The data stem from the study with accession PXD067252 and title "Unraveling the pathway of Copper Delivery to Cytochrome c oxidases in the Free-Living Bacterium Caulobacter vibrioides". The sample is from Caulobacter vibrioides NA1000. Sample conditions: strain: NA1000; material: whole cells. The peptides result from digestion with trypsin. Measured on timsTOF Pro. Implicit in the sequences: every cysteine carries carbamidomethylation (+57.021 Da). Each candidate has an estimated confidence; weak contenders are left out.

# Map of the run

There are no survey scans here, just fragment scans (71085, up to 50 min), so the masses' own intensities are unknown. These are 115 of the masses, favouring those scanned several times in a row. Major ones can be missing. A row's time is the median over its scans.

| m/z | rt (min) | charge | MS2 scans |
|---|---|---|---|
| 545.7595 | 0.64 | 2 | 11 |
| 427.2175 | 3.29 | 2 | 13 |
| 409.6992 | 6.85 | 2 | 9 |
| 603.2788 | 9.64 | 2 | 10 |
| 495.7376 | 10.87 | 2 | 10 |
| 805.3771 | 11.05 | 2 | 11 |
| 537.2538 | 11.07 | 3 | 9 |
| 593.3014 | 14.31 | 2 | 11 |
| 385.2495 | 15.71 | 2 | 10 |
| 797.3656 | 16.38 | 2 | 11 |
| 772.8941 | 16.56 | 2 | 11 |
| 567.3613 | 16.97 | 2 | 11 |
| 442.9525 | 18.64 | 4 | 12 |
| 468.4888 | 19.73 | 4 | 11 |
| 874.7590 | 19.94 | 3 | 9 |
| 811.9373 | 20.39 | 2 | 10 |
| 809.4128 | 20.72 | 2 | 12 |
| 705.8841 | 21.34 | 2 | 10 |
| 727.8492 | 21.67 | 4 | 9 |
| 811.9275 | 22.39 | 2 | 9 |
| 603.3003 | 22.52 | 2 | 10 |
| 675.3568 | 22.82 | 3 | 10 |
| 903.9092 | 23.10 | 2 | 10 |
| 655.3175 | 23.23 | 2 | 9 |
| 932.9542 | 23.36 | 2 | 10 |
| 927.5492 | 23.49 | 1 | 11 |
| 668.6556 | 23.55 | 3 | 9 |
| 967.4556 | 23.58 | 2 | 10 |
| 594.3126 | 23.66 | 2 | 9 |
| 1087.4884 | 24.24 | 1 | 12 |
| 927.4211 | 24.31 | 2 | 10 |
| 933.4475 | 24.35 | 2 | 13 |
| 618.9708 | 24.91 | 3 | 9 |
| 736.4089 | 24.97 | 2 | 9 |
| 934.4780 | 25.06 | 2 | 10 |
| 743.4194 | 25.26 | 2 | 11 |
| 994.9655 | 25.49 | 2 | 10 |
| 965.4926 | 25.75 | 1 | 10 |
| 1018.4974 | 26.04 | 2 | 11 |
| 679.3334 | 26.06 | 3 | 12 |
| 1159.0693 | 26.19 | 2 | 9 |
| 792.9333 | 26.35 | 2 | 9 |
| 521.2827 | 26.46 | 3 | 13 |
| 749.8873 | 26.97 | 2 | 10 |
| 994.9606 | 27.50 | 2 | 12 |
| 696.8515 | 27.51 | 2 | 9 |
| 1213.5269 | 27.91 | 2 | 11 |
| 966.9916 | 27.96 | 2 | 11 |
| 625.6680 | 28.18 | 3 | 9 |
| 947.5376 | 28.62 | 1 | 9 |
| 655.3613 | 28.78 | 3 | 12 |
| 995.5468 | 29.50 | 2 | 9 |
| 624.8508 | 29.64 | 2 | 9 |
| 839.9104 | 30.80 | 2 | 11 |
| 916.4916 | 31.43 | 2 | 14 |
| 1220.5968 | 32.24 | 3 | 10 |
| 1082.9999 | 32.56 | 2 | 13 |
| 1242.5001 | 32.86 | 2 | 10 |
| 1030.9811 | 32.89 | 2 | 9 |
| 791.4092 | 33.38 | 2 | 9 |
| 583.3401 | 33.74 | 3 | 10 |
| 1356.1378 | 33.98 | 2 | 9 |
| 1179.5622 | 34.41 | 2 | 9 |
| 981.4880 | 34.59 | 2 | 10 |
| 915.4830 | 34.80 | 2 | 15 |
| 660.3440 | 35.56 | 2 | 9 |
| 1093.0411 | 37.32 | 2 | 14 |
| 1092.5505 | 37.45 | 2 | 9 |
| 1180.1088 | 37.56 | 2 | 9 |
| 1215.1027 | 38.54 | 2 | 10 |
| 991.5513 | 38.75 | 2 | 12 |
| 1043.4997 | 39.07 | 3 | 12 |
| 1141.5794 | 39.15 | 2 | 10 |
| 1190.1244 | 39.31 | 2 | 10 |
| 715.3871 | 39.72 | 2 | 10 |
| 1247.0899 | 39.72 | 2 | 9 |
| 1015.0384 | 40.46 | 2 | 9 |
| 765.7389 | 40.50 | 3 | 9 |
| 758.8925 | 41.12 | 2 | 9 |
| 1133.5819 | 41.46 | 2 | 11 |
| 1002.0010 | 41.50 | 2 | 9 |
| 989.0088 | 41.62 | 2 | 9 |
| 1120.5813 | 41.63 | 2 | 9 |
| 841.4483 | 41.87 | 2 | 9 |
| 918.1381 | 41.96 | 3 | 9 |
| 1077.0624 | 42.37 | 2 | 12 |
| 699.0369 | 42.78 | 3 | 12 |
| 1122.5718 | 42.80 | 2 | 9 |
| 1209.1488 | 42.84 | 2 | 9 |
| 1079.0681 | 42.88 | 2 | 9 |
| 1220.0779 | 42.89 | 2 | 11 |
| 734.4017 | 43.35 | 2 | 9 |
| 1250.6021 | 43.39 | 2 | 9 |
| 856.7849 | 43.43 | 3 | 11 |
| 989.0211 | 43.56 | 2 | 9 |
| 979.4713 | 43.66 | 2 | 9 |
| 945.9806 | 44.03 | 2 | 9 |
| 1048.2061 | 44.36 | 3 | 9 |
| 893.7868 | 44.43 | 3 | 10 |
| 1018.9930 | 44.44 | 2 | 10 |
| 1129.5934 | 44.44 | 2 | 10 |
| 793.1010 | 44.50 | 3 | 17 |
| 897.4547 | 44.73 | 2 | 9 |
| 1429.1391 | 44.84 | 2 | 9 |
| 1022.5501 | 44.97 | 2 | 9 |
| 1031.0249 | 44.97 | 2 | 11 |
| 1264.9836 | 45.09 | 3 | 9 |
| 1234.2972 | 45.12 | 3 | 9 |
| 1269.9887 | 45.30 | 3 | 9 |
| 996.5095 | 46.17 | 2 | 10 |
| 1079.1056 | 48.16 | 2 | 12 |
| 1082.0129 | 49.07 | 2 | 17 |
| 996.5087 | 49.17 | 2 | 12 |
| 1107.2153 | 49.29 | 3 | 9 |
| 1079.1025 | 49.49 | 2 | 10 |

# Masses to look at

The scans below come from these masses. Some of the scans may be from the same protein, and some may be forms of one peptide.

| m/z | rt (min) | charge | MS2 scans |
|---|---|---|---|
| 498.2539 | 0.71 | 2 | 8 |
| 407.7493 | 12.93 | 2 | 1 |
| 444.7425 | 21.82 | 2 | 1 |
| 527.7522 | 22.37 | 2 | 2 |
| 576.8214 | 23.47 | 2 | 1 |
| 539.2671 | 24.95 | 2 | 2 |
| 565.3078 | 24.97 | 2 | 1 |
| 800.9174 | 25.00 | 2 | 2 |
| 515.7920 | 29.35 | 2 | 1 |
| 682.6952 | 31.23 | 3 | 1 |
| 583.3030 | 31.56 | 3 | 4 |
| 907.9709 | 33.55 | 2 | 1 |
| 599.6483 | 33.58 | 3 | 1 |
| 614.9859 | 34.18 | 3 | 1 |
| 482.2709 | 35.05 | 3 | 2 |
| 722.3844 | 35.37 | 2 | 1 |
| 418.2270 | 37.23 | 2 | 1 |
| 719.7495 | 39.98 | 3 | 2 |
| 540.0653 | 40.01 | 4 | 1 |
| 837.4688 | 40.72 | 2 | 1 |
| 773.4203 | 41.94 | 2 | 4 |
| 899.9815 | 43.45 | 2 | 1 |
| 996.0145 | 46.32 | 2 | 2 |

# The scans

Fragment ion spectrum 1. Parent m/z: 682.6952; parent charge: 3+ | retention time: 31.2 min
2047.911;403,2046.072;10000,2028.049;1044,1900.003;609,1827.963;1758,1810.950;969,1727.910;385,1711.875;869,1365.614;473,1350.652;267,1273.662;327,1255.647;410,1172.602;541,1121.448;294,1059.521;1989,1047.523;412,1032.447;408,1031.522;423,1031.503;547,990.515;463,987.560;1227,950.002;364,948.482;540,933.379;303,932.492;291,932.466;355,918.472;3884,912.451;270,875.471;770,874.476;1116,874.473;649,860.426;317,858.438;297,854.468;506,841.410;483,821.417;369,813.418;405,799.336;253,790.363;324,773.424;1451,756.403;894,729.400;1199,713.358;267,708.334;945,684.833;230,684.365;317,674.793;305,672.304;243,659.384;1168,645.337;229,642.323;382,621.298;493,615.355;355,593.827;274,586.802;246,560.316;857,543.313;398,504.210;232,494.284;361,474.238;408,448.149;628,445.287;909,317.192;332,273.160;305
Ion assignments: 317.192 -> y3, 445.287 -> y4, 494.284 -> y9²⁺, 560.316 -> y5, 586.802 -> b11²⁺, 593.827 -> y11²⁺, 659.384 -> y6, 756.403 -> y7-NH3, 773.424 -> y7, 860.426 -> b8, 874.473 -> y8, 950.002 -> y18²⁺, 987.560 -> y9, 1031.522 -> a10, 1059.521 -> b10, 1172.602 -> b11, 1255.647 -> b12-H2O, 1273.662 -> b12, 1711.875 -> b16-H2O, 1810.950 -> y17-NH3, 1827.963 -> y17, 2046.072 -> p
Candidate sequences: {"FAVGDRVDAQITNVDKAAR": "99%"}
Further peaks fit a co-eluting peptide: SMNDPLSDM[Oxidation]IAR/2 at m/z 683.31, with 448.149 -> b4, 621.298 -> y5, 708.334 -> y6, 821.417 -> y7, 918.472 -> y8

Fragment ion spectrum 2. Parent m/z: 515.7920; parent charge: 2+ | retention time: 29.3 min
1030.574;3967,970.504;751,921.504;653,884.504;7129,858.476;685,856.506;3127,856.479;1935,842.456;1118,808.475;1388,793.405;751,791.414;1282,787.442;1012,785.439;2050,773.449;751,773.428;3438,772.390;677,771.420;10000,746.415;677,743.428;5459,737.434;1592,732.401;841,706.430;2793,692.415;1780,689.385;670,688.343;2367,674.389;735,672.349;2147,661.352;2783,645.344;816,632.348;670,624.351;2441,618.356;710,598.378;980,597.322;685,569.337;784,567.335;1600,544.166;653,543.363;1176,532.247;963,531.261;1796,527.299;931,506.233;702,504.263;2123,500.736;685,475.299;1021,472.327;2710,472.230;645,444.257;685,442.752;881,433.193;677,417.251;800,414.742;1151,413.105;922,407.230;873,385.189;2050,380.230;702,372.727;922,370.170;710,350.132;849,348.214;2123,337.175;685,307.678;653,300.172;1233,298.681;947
Ion assignments: -
Candidate sequences: no confident match

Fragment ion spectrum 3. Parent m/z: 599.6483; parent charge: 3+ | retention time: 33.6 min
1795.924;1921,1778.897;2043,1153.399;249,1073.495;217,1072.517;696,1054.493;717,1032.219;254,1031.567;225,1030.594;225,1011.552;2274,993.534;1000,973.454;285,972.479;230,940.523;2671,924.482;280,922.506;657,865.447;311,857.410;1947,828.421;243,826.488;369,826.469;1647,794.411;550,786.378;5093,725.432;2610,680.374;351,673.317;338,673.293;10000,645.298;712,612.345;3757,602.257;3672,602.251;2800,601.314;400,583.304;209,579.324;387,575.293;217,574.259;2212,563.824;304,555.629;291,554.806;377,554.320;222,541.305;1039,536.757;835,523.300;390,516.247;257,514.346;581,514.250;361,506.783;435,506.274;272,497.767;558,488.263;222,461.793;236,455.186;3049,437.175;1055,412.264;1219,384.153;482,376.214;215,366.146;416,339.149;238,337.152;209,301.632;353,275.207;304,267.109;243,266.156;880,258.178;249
Ion assignments: 258.178 -> y2-NH3, 267.109 -> int EH, 275.207 -> y2, 366.146 -> b4-H2O, 384.153 -> b4, 412.264 -> y3, 437.175 -> b5-H2O, 455.186 -> b5, 497.767 -> y9-NH3²⁺, 506.274 -> y9²⁺, 523.300 -> y4-H2O, 541.305 -> y4, 554.320 -> y10-NH3²⁺, 574.259 -> a6, 602.257 -> b6, 612.345 -> y5, 645.298 -> a7, 673.293 -> b7, 725.432 -> y6, 786.378 -> b8, 826.469 -> y7, 857.410 -> b9, 922.506 -> y8-H2O, 940.523 -> y8, 993.534 -> y9-H2O, 1011.552 -> y9, 1054.493 -> b11-H2O, 1072.517 -> b11
Candidate sequences: {"QADS[Dehydrated]AFALANTIAEHKK": "50%", "QAD[Dehydrated]SAFALANTIAEHKK": "35%"}

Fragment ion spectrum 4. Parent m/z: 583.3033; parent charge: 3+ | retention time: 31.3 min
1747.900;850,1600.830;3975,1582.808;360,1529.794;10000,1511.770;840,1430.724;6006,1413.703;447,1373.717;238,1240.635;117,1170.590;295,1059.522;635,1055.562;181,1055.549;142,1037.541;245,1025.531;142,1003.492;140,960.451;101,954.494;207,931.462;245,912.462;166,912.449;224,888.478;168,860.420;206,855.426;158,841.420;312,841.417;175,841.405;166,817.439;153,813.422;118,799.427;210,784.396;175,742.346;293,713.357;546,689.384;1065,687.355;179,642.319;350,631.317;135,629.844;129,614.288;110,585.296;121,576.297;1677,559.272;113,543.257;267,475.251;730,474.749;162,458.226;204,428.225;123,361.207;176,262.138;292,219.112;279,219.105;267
Relative to scan 1, the neutral mass is about 298.18 Da lighter. Shared peaks include that scan's b8 and b10. Moved by the same mass: scan 1's y5 to 262.138 (y2 here), y6 to 361.207 (y3 here), y7 to 475.251 (y4 here), y8 to 576.297 (y5 here), y9 to 689.384 (y6 here).
Ion assignments: 219.112 -> b2, 262.138 -> y2, 361.207 -> y3, 428.225 -> int VGDR, 458.226 -> y4-NH3, 475.251 -> y4, 559.272 -> y5-NH3, 576.297 -> y5, 629.844 -> y11²⁺, 687.355 -> y12²⁺, 689.384 -> y6, 799.427 -> y7-H2O, 817.439 -> y7, 860.420 -> b8, 888.478 -> y8, 931.462 -> b9, 1003.492 -> y9, 1059.522 -> b10, 1373.717 -> y12, 1413.703 -> y13-NH3, 1430.724 -> y13, 1511.770 -> y14-H2O, 1529.794 -> y14, 1582.808 -> y15-H2O, 1600.830 -> y15, 1747.900 -> p
Candidate sequences: {"FAVGDRVDAQITNVDK": "99%"}

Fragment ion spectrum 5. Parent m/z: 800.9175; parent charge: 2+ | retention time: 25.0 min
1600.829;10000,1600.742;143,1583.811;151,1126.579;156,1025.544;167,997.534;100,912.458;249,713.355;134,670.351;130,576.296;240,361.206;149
Relative to scan 4, this peptide measures about 147.07 Da lighter. Shared peaks include scan 4's y3 and y5. Shifted by that mass: scan 4's b8 to 713.355 (b7 here), b10 to 912.458 (b9 here).
Ion assignments: 361.206 -> y3, 576.296 -> y5, 670.351 -> b13²⁺, 713.355 -> b7, 912.458 -> b9, 1126.579 -> b11, 1600.829 -> p
Candidate sequences: {"AVGDRVDAQITNVDK": "90%"}

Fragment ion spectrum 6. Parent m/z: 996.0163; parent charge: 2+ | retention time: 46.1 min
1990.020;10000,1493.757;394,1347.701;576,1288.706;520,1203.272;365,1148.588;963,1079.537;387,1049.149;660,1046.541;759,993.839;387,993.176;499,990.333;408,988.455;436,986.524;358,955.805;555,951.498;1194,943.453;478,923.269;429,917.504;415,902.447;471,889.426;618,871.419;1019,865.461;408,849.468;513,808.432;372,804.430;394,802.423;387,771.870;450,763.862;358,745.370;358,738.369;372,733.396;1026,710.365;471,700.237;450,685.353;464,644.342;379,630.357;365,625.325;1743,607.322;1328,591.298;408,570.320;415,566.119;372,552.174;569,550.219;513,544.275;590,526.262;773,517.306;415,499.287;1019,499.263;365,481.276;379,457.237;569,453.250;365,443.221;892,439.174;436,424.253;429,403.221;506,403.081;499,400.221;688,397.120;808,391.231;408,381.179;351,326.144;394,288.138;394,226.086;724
Ion assignments: -
Candidate sequences: no peptide assigned

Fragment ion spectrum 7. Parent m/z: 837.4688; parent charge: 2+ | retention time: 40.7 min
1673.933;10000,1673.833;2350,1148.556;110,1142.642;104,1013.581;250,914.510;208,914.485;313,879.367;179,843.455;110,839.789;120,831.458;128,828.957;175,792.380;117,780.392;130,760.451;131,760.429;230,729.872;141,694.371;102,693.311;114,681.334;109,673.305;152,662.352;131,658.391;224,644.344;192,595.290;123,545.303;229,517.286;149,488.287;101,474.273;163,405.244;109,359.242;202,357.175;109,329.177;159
Ion assignments: 359.242 -> y3, 405.244 -> b3, 474.273 -> y4, 545.303 -> y5, 644.344 -> b5-NH3, 658.391 -> y6, 760.429 -> b6, 828.957 -> p-NH3²⁺, 831.458 -> b7, 843.455 -> y8, 914.510 -> y9, 1013.581 -> y10, 1673.933 -> p
Candidate sequences: {"KLYQQVANAIADAIR": "90%"}

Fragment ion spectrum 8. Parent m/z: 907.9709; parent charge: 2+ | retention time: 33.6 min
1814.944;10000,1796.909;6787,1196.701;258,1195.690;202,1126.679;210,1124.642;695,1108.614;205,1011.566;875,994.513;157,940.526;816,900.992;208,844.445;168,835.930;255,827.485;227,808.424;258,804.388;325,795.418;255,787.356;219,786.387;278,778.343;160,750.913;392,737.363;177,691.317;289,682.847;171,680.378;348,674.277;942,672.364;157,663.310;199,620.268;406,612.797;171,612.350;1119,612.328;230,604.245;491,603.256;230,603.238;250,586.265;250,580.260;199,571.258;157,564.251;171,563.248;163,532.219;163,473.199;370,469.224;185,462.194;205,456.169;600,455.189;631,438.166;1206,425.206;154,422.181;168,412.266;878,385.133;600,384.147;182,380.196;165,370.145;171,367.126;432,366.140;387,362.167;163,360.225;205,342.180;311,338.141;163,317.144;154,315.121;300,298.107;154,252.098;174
Ion assignments: 298.107 -> b3-NH3, 384.147 -> b4-H2O, 385.133 -> b4-NH3, 412.266 -> y3, 455.189 -> b5-H2O, 456.169 -> b5-NH3, 473.199 -> b5, 603.238 -> b6-NH3, 612.350 -> y5, 620.268 -> b6, 663.310 -> a7, 674.277 -> b7-NH3, 691.317 -> b7, 750.913 -> y14²⁺, 786.387 -> b8-H2O, 787.356 -> b8-NH3, 804.388 -> b8, 808.424 -> y15²⁺, 940.526 -> y8, 1011.566 -> y9, 1124.642 -> y10, 1195.690 -> y11, 1196.701 -> y11 13C, 1814.944 -> p
Candidate sequences: {"QADSAFALANTIAEHKK": "99%"}

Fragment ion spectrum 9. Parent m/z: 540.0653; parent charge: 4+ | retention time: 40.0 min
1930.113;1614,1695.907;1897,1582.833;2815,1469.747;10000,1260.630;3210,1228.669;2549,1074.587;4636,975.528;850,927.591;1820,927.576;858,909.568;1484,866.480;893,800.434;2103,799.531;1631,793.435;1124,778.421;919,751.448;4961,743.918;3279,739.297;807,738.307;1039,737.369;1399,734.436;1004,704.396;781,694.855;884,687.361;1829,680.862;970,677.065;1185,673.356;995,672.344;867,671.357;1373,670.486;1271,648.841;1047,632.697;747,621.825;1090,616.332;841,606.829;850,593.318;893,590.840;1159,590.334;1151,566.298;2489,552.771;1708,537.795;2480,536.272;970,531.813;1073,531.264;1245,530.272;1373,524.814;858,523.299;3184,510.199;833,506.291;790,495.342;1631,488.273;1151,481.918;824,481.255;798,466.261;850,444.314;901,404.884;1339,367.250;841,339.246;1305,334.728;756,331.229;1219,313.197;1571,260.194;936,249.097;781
Ion assignments: 260.194 -> y2, 313.197 -> int GVR, 331.229 -> y3, 444.314 -> y4, 523.299 -> b5-NH3, 590.334 -> y10²⁺, 590.840 -> y10²⁺ 13C, 606.829 -> b11-H2O²⁺, 670.486 -> y6, 671.357 -> b12-NH3²⁺, 677.065 -> y18³⁺, 704.396 -> y12²⁺, 799.531 -> y7, 909.568 -> y8-H2O, 927.591 -> y8, 1469.747 -> b13-H2O, 1582.833 -> b14-H2O, 1695.907 -> b15-H2O, 1930.113 -> y17
Candidate sequences: {"QVGVRPLIDDHQEILLALK": "99%"}

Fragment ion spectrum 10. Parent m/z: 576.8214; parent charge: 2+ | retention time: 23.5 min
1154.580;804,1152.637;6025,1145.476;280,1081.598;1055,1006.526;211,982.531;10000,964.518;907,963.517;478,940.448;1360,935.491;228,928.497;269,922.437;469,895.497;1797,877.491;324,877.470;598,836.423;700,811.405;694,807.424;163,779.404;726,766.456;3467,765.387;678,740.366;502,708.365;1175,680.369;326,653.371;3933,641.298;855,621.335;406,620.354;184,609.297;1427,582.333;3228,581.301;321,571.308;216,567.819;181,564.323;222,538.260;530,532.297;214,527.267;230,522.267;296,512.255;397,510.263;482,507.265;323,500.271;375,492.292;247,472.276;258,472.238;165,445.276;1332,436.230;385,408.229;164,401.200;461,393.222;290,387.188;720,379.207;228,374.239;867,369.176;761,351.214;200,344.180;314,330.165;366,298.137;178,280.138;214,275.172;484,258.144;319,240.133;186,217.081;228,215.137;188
Ion assignments: 217.081 -> int SE, 240.133 -> b3-H2O, 258.144 -> b3, 275.172 -> y3, 280.138 -> int AHA, 330.165 -> int SEL, 369.176 -> b4-H2O, 374.239 -> y4, 379.207 -> int AHAV, 387.188 -> b4, 393.222 -> int LAHA, 401.200 -> int SELA, 445.276 -> y5, 472.276 -> a5, 500.271 -> b5, 532.297 -> y11-H2O²⁺, 567.819 -> p-H2O²⁺, 571.308 -> b6, 582.333 -> y6, 653.371 -> y7, 680.369 -> a7, 708.365 -> b7, 766.456 -> y8, 779.404 -> b8, 877.491 -> y9-H2O, 895.497 -> y9, 935.491 -> b10, 964.518 -> y10-H2O, 982.531 -> y10, 1006.526 -> b11, 1081.598 -> y11, 1152.637 -> p
Candidate sequences: {"AVSELAHAVGAK": "99%"}

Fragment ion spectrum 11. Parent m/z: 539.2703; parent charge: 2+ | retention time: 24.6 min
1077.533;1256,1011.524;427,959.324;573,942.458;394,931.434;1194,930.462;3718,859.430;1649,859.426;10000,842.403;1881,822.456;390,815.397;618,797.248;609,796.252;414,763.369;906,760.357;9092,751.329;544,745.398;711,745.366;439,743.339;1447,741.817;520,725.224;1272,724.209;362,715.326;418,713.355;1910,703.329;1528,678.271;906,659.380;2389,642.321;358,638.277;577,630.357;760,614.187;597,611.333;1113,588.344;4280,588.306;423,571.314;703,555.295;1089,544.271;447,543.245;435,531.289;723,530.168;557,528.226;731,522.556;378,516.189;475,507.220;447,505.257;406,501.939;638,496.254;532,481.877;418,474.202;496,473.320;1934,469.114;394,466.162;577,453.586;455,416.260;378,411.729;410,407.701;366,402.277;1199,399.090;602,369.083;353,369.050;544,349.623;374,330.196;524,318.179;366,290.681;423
Relative to scan 4, this peptide measures about 670.36 Da lighter. Shifted by that mass: that scan's y13 to 760.357 (y7 here), y14 to 859.426 (y8 here), y15 to 930.462 (y9 here).
Ion assignments: 318.179 -> b3, 588.306 -> y5, 703.329 -> y6, 745.398 -> b7, 760.357 -> y7, 859.426 -> y8, 930.462 -> y9, 1077.533 -> p
Candidate sequences: {"FAVGDRVDAQ": "99%"}

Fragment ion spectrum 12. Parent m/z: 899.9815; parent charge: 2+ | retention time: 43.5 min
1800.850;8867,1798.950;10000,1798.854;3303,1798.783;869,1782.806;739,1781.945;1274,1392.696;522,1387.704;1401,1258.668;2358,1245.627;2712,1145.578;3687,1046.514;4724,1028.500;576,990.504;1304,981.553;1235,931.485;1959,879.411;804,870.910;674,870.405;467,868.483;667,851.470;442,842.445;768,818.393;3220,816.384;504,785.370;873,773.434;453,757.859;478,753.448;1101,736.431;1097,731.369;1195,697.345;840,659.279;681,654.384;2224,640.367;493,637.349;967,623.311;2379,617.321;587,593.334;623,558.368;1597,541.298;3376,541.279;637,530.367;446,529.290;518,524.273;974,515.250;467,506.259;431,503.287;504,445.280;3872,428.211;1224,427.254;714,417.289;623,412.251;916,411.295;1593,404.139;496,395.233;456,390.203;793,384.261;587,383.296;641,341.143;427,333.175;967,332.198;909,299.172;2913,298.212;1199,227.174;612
Ion assignments: 299.172 -> b3, 333.175 -> y3, 384.261 -> a4, 390.203 -> y4, 395.233 -> b4-NH3, 412.251 -> b4, 427.254 -> int ALEI, 428.211 -> int NALE, 503.287 -> y5, 515.250 -> y10-NH3²⁺, 524.273 -> b5-NH3, 541.298 -> b5, 617.321 -> y6, 637.349 -> b6-NH3, 654.384 -> b6, 731.369 -> y7, 736.431 -> b7-NH3, 753.448 -> b7, 818.393 -> y8, 868.483 -> b8, 931.485 -> y9, 981.553 -> b9, 1028.500 -> y10-H2O, 1046.514 -> y10, 1145.578 -> y11, 1258.668 -> y12, 1387.704 -> y13, 1798.950 -> p
Candidate sequences: {"LNALEIVDISNNLGDAK": "99%"}

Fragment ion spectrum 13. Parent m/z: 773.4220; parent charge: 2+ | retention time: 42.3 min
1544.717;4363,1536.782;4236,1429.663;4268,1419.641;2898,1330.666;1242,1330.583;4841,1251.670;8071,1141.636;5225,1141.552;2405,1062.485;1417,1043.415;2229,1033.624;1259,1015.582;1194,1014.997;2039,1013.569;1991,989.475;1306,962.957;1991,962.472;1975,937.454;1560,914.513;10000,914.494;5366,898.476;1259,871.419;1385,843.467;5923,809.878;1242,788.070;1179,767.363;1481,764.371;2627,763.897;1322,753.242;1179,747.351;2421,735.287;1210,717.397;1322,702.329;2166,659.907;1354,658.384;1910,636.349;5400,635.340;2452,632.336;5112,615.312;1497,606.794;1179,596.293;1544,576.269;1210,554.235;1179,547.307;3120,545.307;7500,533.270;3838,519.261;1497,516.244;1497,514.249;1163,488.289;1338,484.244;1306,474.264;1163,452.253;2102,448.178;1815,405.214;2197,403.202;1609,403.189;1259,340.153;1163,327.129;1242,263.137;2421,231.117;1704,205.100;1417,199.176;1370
Relative to scan 7, this peptide measures about 128.09 Da lighter. Shared peaks include that scan's y4, y5, y6, y8, y9 and y10. Shifted by that mass: scan 7's b6 to 632.336 (b5 here).
Ion assignments: 405.214 -> b3, 474.264 -> y4, 516.244 -> b4-NH3, 533.270 -> b4, 545.307 -> y5, 615.312 -> b5-NH3, 632.336 -> b5, 635.340 -> y12²⁺, 658.384 -> y6, 843.467 -> y8, 871.419 -> b8-NH3, 914.513 -> y9, 1013.569 -> y10, 1141.636 -> y11, 1251.670 -> y12-H2O
Candidate sequences: {"LYQQVANAIADAIR": "99%"}

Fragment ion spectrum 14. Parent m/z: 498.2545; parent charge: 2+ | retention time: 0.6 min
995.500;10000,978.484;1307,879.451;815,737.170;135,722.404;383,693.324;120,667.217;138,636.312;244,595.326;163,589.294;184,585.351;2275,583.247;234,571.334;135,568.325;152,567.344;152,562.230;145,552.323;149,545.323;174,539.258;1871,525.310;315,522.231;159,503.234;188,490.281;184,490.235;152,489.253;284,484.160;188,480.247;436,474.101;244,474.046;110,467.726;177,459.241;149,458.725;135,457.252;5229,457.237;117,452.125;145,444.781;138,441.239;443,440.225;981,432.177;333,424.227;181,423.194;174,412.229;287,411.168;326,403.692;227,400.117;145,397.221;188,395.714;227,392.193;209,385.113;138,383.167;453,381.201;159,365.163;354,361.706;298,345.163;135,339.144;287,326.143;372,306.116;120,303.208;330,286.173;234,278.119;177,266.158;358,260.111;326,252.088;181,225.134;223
Ion assignments: 361.706 -> y6²⁺, 383.167 -> a4, 411.168 -> b4, 412.229 -> y7²⁺, 440.225 -> y4-NH3, 457.252 -> y4, 489.253 -> p-H2O²⁺, 522.231 -> b5-NH3, 539.258 -> b5, 568.325 -> y5-NH3, 585.351 -> y5, 636.312 -> b6, 693.324 -> b7, 722.404 -> y6, 995.500 -> p
Candidate sequences: {"DGTHKPGQR": "99%"}

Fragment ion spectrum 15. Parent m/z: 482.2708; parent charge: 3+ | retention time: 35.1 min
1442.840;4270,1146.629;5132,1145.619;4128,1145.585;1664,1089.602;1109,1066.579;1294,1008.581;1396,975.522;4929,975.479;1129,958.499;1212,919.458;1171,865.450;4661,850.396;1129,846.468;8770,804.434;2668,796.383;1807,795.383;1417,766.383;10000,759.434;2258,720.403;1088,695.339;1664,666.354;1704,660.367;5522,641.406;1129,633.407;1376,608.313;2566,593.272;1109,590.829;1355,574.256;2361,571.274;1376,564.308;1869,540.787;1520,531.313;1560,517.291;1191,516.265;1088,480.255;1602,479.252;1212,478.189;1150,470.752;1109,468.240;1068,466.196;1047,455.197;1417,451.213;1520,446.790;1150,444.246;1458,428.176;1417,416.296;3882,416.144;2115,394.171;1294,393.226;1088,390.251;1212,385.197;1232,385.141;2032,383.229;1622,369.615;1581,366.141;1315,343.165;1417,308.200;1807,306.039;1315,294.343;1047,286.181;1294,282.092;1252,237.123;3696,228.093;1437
Ion assignments: 416.296 -> y3, 479.252 -> y8-H2O²⁺, 564.308 -> y10-H2O²⁺, 660.367 -> y5, 666.354 -> y12²⁺, 759.434 -> y6, 846.468 -> y7, 958.499 -> y8-NH3, 975.522 -> y8, 1145.619 -> y10, 1146.629 -> y10 13C
Candidate sequences: {"LSVGLESVEDLKR": "99%"}

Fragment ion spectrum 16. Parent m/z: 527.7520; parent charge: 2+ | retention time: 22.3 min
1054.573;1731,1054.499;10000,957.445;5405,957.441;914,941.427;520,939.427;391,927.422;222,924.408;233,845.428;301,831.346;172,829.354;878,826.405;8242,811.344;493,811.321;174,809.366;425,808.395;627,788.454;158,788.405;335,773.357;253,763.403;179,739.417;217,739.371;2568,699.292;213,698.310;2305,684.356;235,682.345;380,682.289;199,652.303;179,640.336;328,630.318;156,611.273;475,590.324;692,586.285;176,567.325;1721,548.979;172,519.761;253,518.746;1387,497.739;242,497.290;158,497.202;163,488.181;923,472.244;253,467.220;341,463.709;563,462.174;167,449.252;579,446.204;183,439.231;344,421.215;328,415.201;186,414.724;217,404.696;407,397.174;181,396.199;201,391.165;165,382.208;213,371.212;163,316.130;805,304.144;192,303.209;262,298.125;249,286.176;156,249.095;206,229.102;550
Ion assignments: 229.102 -> b2, 298.125 -> b3-H2O, 303.209 -> y2, 316.130 -> b3, 404.696 -> y7-H2O²⁺, 449.252 -> y3-NH3, 488.181 -> b5, 518.746 -> p-H2O²⁺, 567.325 -> y4, 682.345 -> y5, 739.371 -> y6, 808.395 -> y7-H2O, 809.366 -> y7-NH3, 826.405 -> y7, 939.427 -> y8-H2O, 957.445 -> y8, 1054.499 -> p
Candidate sequences: {"PMSGDTYRK": "99%"}

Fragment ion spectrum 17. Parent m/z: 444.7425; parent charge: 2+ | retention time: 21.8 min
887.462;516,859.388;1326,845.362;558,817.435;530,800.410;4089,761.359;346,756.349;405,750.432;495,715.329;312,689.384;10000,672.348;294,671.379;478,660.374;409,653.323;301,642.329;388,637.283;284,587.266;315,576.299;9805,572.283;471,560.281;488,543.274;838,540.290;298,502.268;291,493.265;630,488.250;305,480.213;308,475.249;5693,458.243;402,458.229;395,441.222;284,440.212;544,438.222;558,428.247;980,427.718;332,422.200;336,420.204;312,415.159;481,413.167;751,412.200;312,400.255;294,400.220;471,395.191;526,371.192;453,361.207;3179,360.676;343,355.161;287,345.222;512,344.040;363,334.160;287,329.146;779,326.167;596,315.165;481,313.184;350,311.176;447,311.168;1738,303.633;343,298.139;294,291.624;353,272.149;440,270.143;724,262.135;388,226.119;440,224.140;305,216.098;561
Against scan 4, the neutral mass is about 859.42 Da lighter. Recurring here: that scan's y2, y3, y4, y5, y6 and y7.
Ion assignments: 216.098 -> int TN, 262.135 -> y2, 313.184 -> b3, 315.165 -> int TNV, 329.146 -> int NVD, 361.207 -> y3, 400.220 -> y7-H2O²⁺, 428.247 -> int ITNV, 458.229 -> y4-NH3, 475.249 -> y4, 576.299 -> y5, 671.379 -> y6-H2O, 672.348 -> y6-NH3, 689.384 -> y6, 800.410 -> y7-NH3, 817.435 -> y7
Candidate sequences: {"AQITNVDK": "99%"}

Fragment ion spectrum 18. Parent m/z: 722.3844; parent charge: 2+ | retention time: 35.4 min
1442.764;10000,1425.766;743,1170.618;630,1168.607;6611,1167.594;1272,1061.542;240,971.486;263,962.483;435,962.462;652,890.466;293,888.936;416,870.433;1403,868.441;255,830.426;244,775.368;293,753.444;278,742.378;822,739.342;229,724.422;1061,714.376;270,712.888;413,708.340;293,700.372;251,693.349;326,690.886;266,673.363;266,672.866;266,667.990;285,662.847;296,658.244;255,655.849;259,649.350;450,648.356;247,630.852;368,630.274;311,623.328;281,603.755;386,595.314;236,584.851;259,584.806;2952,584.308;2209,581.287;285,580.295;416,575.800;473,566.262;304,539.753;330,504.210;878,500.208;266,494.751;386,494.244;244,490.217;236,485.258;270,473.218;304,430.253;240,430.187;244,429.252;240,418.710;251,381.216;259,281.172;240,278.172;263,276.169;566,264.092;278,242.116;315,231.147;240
Ion assignments: -
Candidate sequences: unknown

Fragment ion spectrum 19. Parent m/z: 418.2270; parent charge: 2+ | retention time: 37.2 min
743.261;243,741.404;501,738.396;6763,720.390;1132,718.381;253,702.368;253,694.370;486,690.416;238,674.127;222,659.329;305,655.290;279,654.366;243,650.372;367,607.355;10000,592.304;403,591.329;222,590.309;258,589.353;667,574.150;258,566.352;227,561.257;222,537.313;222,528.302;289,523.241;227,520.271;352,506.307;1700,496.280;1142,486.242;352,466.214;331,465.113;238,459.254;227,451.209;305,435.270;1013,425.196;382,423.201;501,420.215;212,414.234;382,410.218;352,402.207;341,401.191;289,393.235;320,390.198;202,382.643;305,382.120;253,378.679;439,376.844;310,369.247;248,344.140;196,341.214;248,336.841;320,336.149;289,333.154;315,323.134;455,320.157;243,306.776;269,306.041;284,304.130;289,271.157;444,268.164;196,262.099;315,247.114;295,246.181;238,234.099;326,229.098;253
Ion assignments: 229.098 -> b2, 304.130 -> int MTA, 320.157 -> int TAF, 435.270 -> y3, 506.307 -> y4, 607.355 -> y5, 720.390 -> y6-H2O, 738.396 -> y6
Candidate sequences: {"PMTAFIR": "95%"}

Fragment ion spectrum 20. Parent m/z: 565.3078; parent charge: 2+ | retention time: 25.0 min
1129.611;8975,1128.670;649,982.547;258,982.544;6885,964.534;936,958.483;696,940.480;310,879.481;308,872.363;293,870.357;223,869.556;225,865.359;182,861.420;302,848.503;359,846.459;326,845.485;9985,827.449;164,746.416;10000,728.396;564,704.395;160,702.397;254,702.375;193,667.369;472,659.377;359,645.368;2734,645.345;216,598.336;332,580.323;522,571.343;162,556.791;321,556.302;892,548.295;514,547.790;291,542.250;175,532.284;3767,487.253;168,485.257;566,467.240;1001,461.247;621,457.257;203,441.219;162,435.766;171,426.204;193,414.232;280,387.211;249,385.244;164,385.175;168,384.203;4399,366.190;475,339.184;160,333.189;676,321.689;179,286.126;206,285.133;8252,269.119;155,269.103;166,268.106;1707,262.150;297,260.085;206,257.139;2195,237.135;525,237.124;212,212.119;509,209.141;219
Ion assignments: 209.141 -> int HV-CO, 237.135 -> int HV, 257.139 -> a2, 262.150 -> y2, 285.133 -> b2, 333.189 -> y3, 366.190 -> b3-H2O, 384.203 -> b3, 385.244 -> int VTIA, 414.232 -> int TIAQ, 461.247 -> y4, 467.240 -> b4-H2O, 532.284 -> y5, 556.302 -> p-H2O²⁺, 556.791 -> p-NH3²⁺, 580.323 -> b5-H2O, 598.336 -> b5, 645.368 -> y6, 746.416 -> y7, 845.485 -> y8, 964.534 -> y9-H2O, 982.544 -> y9, 1129.611 -> p
Candidate sequences: {"FHVTIAQASR": "99%"}

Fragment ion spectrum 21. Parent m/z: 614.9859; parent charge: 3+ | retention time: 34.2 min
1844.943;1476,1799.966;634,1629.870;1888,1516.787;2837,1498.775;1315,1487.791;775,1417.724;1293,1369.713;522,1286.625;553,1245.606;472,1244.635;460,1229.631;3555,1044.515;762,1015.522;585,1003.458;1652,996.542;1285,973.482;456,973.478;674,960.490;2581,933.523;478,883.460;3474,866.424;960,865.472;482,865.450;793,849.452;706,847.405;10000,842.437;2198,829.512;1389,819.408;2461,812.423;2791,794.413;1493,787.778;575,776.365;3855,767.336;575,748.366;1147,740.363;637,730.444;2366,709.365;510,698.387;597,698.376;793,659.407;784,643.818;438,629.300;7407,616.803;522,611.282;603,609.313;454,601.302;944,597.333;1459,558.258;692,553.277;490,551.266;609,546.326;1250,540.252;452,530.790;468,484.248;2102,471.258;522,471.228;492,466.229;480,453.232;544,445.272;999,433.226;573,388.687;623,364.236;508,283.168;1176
Ion assignments: 388.687 -> b7²⁺, 433.226 -> y8-H2O²⁺, 471.228 -> b4, 484.248 -> y4, 540.252 -> b5-H2O, 558.258 -> b5, 597.333 -> y5, 601.302 -> a6, 609.313 -> p-NH3³⁺, 611.282 -> b6-H2O, 629.300 -> b6, 698.387 -> y6, 748.366 -> a7, 776.365 -> b7, 794.413 -> y7-H2O, 812.423 -> y7, 819.408 -> a8, 847.405 -> b8, 865.450 -> y8-H2O, 866.424 -> y8-NH3, 883.460 -> y8, 960.490 -> b9, 996.542 -> y9
Candidate sequences: {"RQADSAFALANTIAEHK": "99%"}

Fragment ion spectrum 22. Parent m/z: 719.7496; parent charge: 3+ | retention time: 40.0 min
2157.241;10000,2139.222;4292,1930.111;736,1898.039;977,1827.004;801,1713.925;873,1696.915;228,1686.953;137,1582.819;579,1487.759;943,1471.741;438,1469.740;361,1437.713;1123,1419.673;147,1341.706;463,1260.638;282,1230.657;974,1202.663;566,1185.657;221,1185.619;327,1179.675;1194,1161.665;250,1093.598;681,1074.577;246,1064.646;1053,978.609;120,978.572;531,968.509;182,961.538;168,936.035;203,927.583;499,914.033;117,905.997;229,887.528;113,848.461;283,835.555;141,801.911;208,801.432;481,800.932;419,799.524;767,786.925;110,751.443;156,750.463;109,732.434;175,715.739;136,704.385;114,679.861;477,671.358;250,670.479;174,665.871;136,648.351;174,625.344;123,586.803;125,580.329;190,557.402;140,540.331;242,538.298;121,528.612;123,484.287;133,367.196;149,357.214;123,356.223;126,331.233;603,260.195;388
Same neutral mass as scan 9, in a different charge state and at about the same time. Shared peaks include scan 9's y2, y3, y6, y7, y8, y12²⁺ and y17.
Ion assignments: 260.195 -> y2, 331.233 -> y3, 367.196 -> b4-NH3, 538.298 -> b10-H2O²⁺, 540.331 -> b5, 557.402 -> y5, 670.479 -> y6, 671.358 -> b12-NH3²⁺, 679.861 -> b12²⁺, 704.385 -> y12²⁺, 750.463 -> b7, 799.524 -> y7, 800.932 -> b14²⁺, 801.432 -> b14²⁺ 13C, 848.461 -> b15-H2O²⁺, 887.528 -> y15²⁺, 927.583 -> y8, 961.538 -> b9-NH3, 978.572 -> b9, 1064.646 -> y9, 1093.598 -> b10, 1161.665 -> y10-H2O, 1179.675 -> y10, 1202.663 -> a11, 1230.657 -> b11, 1341.706 -> b12-NH3, 1469.740 -> b13-H2O, 1487.759 -> b13, 1582.819 -> b14-H2O, 1696.915 -> b15-NH3, 1713.925 -> b15, 1827.004 -> b16, 1898.039 -> b17, 1930.111 -> y17, 2157.241 -> p
Candidate sequences: {"QVGVRPLIDDHQEILLALK": "99%"}

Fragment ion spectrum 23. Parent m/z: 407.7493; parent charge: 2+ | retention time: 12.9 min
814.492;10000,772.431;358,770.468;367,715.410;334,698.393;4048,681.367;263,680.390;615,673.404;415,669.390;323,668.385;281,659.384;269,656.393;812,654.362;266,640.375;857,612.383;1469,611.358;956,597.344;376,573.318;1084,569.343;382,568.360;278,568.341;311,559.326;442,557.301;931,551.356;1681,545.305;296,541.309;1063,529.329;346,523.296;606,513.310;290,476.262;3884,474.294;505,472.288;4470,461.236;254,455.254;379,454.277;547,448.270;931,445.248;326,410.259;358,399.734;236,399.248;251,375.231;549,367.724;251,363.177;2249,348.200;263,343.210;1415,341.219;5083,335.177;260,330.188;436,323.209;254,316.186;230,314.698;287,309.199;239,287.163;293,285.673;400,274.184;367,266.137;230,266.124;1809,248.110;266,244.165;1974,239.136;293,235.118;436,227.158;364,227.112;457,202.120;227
Ion assignments: 274.184 -> y2, 314.698 -> y5²⁺, 343.210 -> b3, 375.231 -> y3, 454.277 -> y4-H2O, 455.254 -> y4-NH3, 472.288 -> y4, 513.310 -> a5, 523.296 -> b5-H2O, 541.309 -> b5, 611.358 -> y5-NH3, 612.383 -> a6, 640.375 -> b6, 698.393 -> y6-NH3, 715.410 -> y6, 814.492 -> p
Candidate sequences: {"VSRPTVR": "95%"}

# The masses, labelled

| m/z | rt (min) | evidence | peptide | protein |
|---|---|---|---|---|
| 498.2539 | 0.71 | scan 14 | DGTHKPGQR | GntR-family transcriptional regulator (A0A0H3C702) |
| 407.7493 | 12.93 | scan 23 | VSRPTVR | GntR-family transcriptional regulator (A0A0H3C702) |
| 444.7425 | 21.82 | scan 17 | AQITNVDK | 30S ribosomal protein S1 (A0A0H3CCW5) |
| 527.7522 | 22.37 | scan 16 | PMSGDTYRK | 30S ribosomal protein S1 (A0A0H3CCW5) |
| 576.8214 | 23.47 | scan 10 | AVSELAHAVGAK | metZ |
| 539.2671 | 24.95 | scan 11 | FAVGDRVDAQ | 30S ribosomal protein S1 (A0A0H3CCW5) |
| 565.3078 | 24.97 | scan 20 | FHVTIAQASR | GntR-family transcriptional regulator (A0A0H3C702) |
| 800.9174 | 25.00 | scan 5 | AVGDRVDAQITNVDK | 30S ribosomal protein S1 (A0A0H3CCW5) |
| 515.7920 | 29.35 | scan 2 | unassigned | - |
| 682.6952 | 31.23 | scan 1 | FAVGDRVDAQITNVDKAAR | 30S ribosomal protein S1 (A0A0H3CCW5) |
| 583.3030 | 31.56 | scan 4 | FAVGDRVDAQITNVDK | 30S ribosomal protein S1 (A0A0H3CCW5) |
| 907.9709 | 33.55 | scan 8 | QADSAFALANTIAEHKK | metZ |
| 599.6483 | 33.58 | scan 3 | QADS[Dehydrated]AFALANTIAEHKK (site uncertain) | metZ |
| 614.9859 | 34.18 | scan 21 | RQADSAFALANTIAEHK | metZ |
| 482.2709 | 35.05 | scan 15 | LSVGLESVEDLKR | metZ |
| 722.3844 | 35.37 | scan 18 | unassigned | - |
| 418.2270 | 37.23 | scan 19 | PMTAFIR | 30S ribosomal protein S1 (A0A0H3CCW5) |
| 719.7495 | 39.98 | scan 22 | QVGVRPLIDDHQEILLALK | GntR-family transcriptional regulator (A0A0H3C702) |
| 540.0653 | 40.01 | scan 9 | QVGVRPLIDDHQEILLALK | GntR-family transcriptional regulator (A0A0H3C702) |
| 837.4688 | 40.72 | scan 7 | KLYQQVANAIADAIR | GntR-family transcriptional regulator (A0A0H3C702) |
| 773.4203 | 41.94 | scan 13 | LYQQVANAIADAIR | GntR-family transcriptional regulator (A0A0H3C702) |
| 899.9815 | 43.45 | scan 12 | LNALEIVDISNNLGDAK | metZ |
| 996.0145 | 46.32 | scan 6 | unassigned | - |

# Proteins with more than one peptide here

- Scans 1, 4, 5, 11, 16, 17 and 19: 7 peptides of 30S ribosomal protein S1 (CCNA_03702, A0A0H3CCW5). These scans cover residues 450-458, 484-490 and 506-524 of its 569 residues.
- Scans 3, 8, 10, 12, 15 and 21: 5 peptides of O-succinylhomoserine sulfhydrylase (metZ, A0A0H3C9I9). These scans cover residues 170-181, 266-283, 326-342 and 373-385 of its 394 residues.
- Scans 7, 9, 13, 14, 20, 22 and 23: 6 peptides of GntR-family transcriptional regulator (CCNA_01037, A0A0H3C702). These scans cover residues 10-33, 46-52, 145-154 and 184-202 of its 253 residues.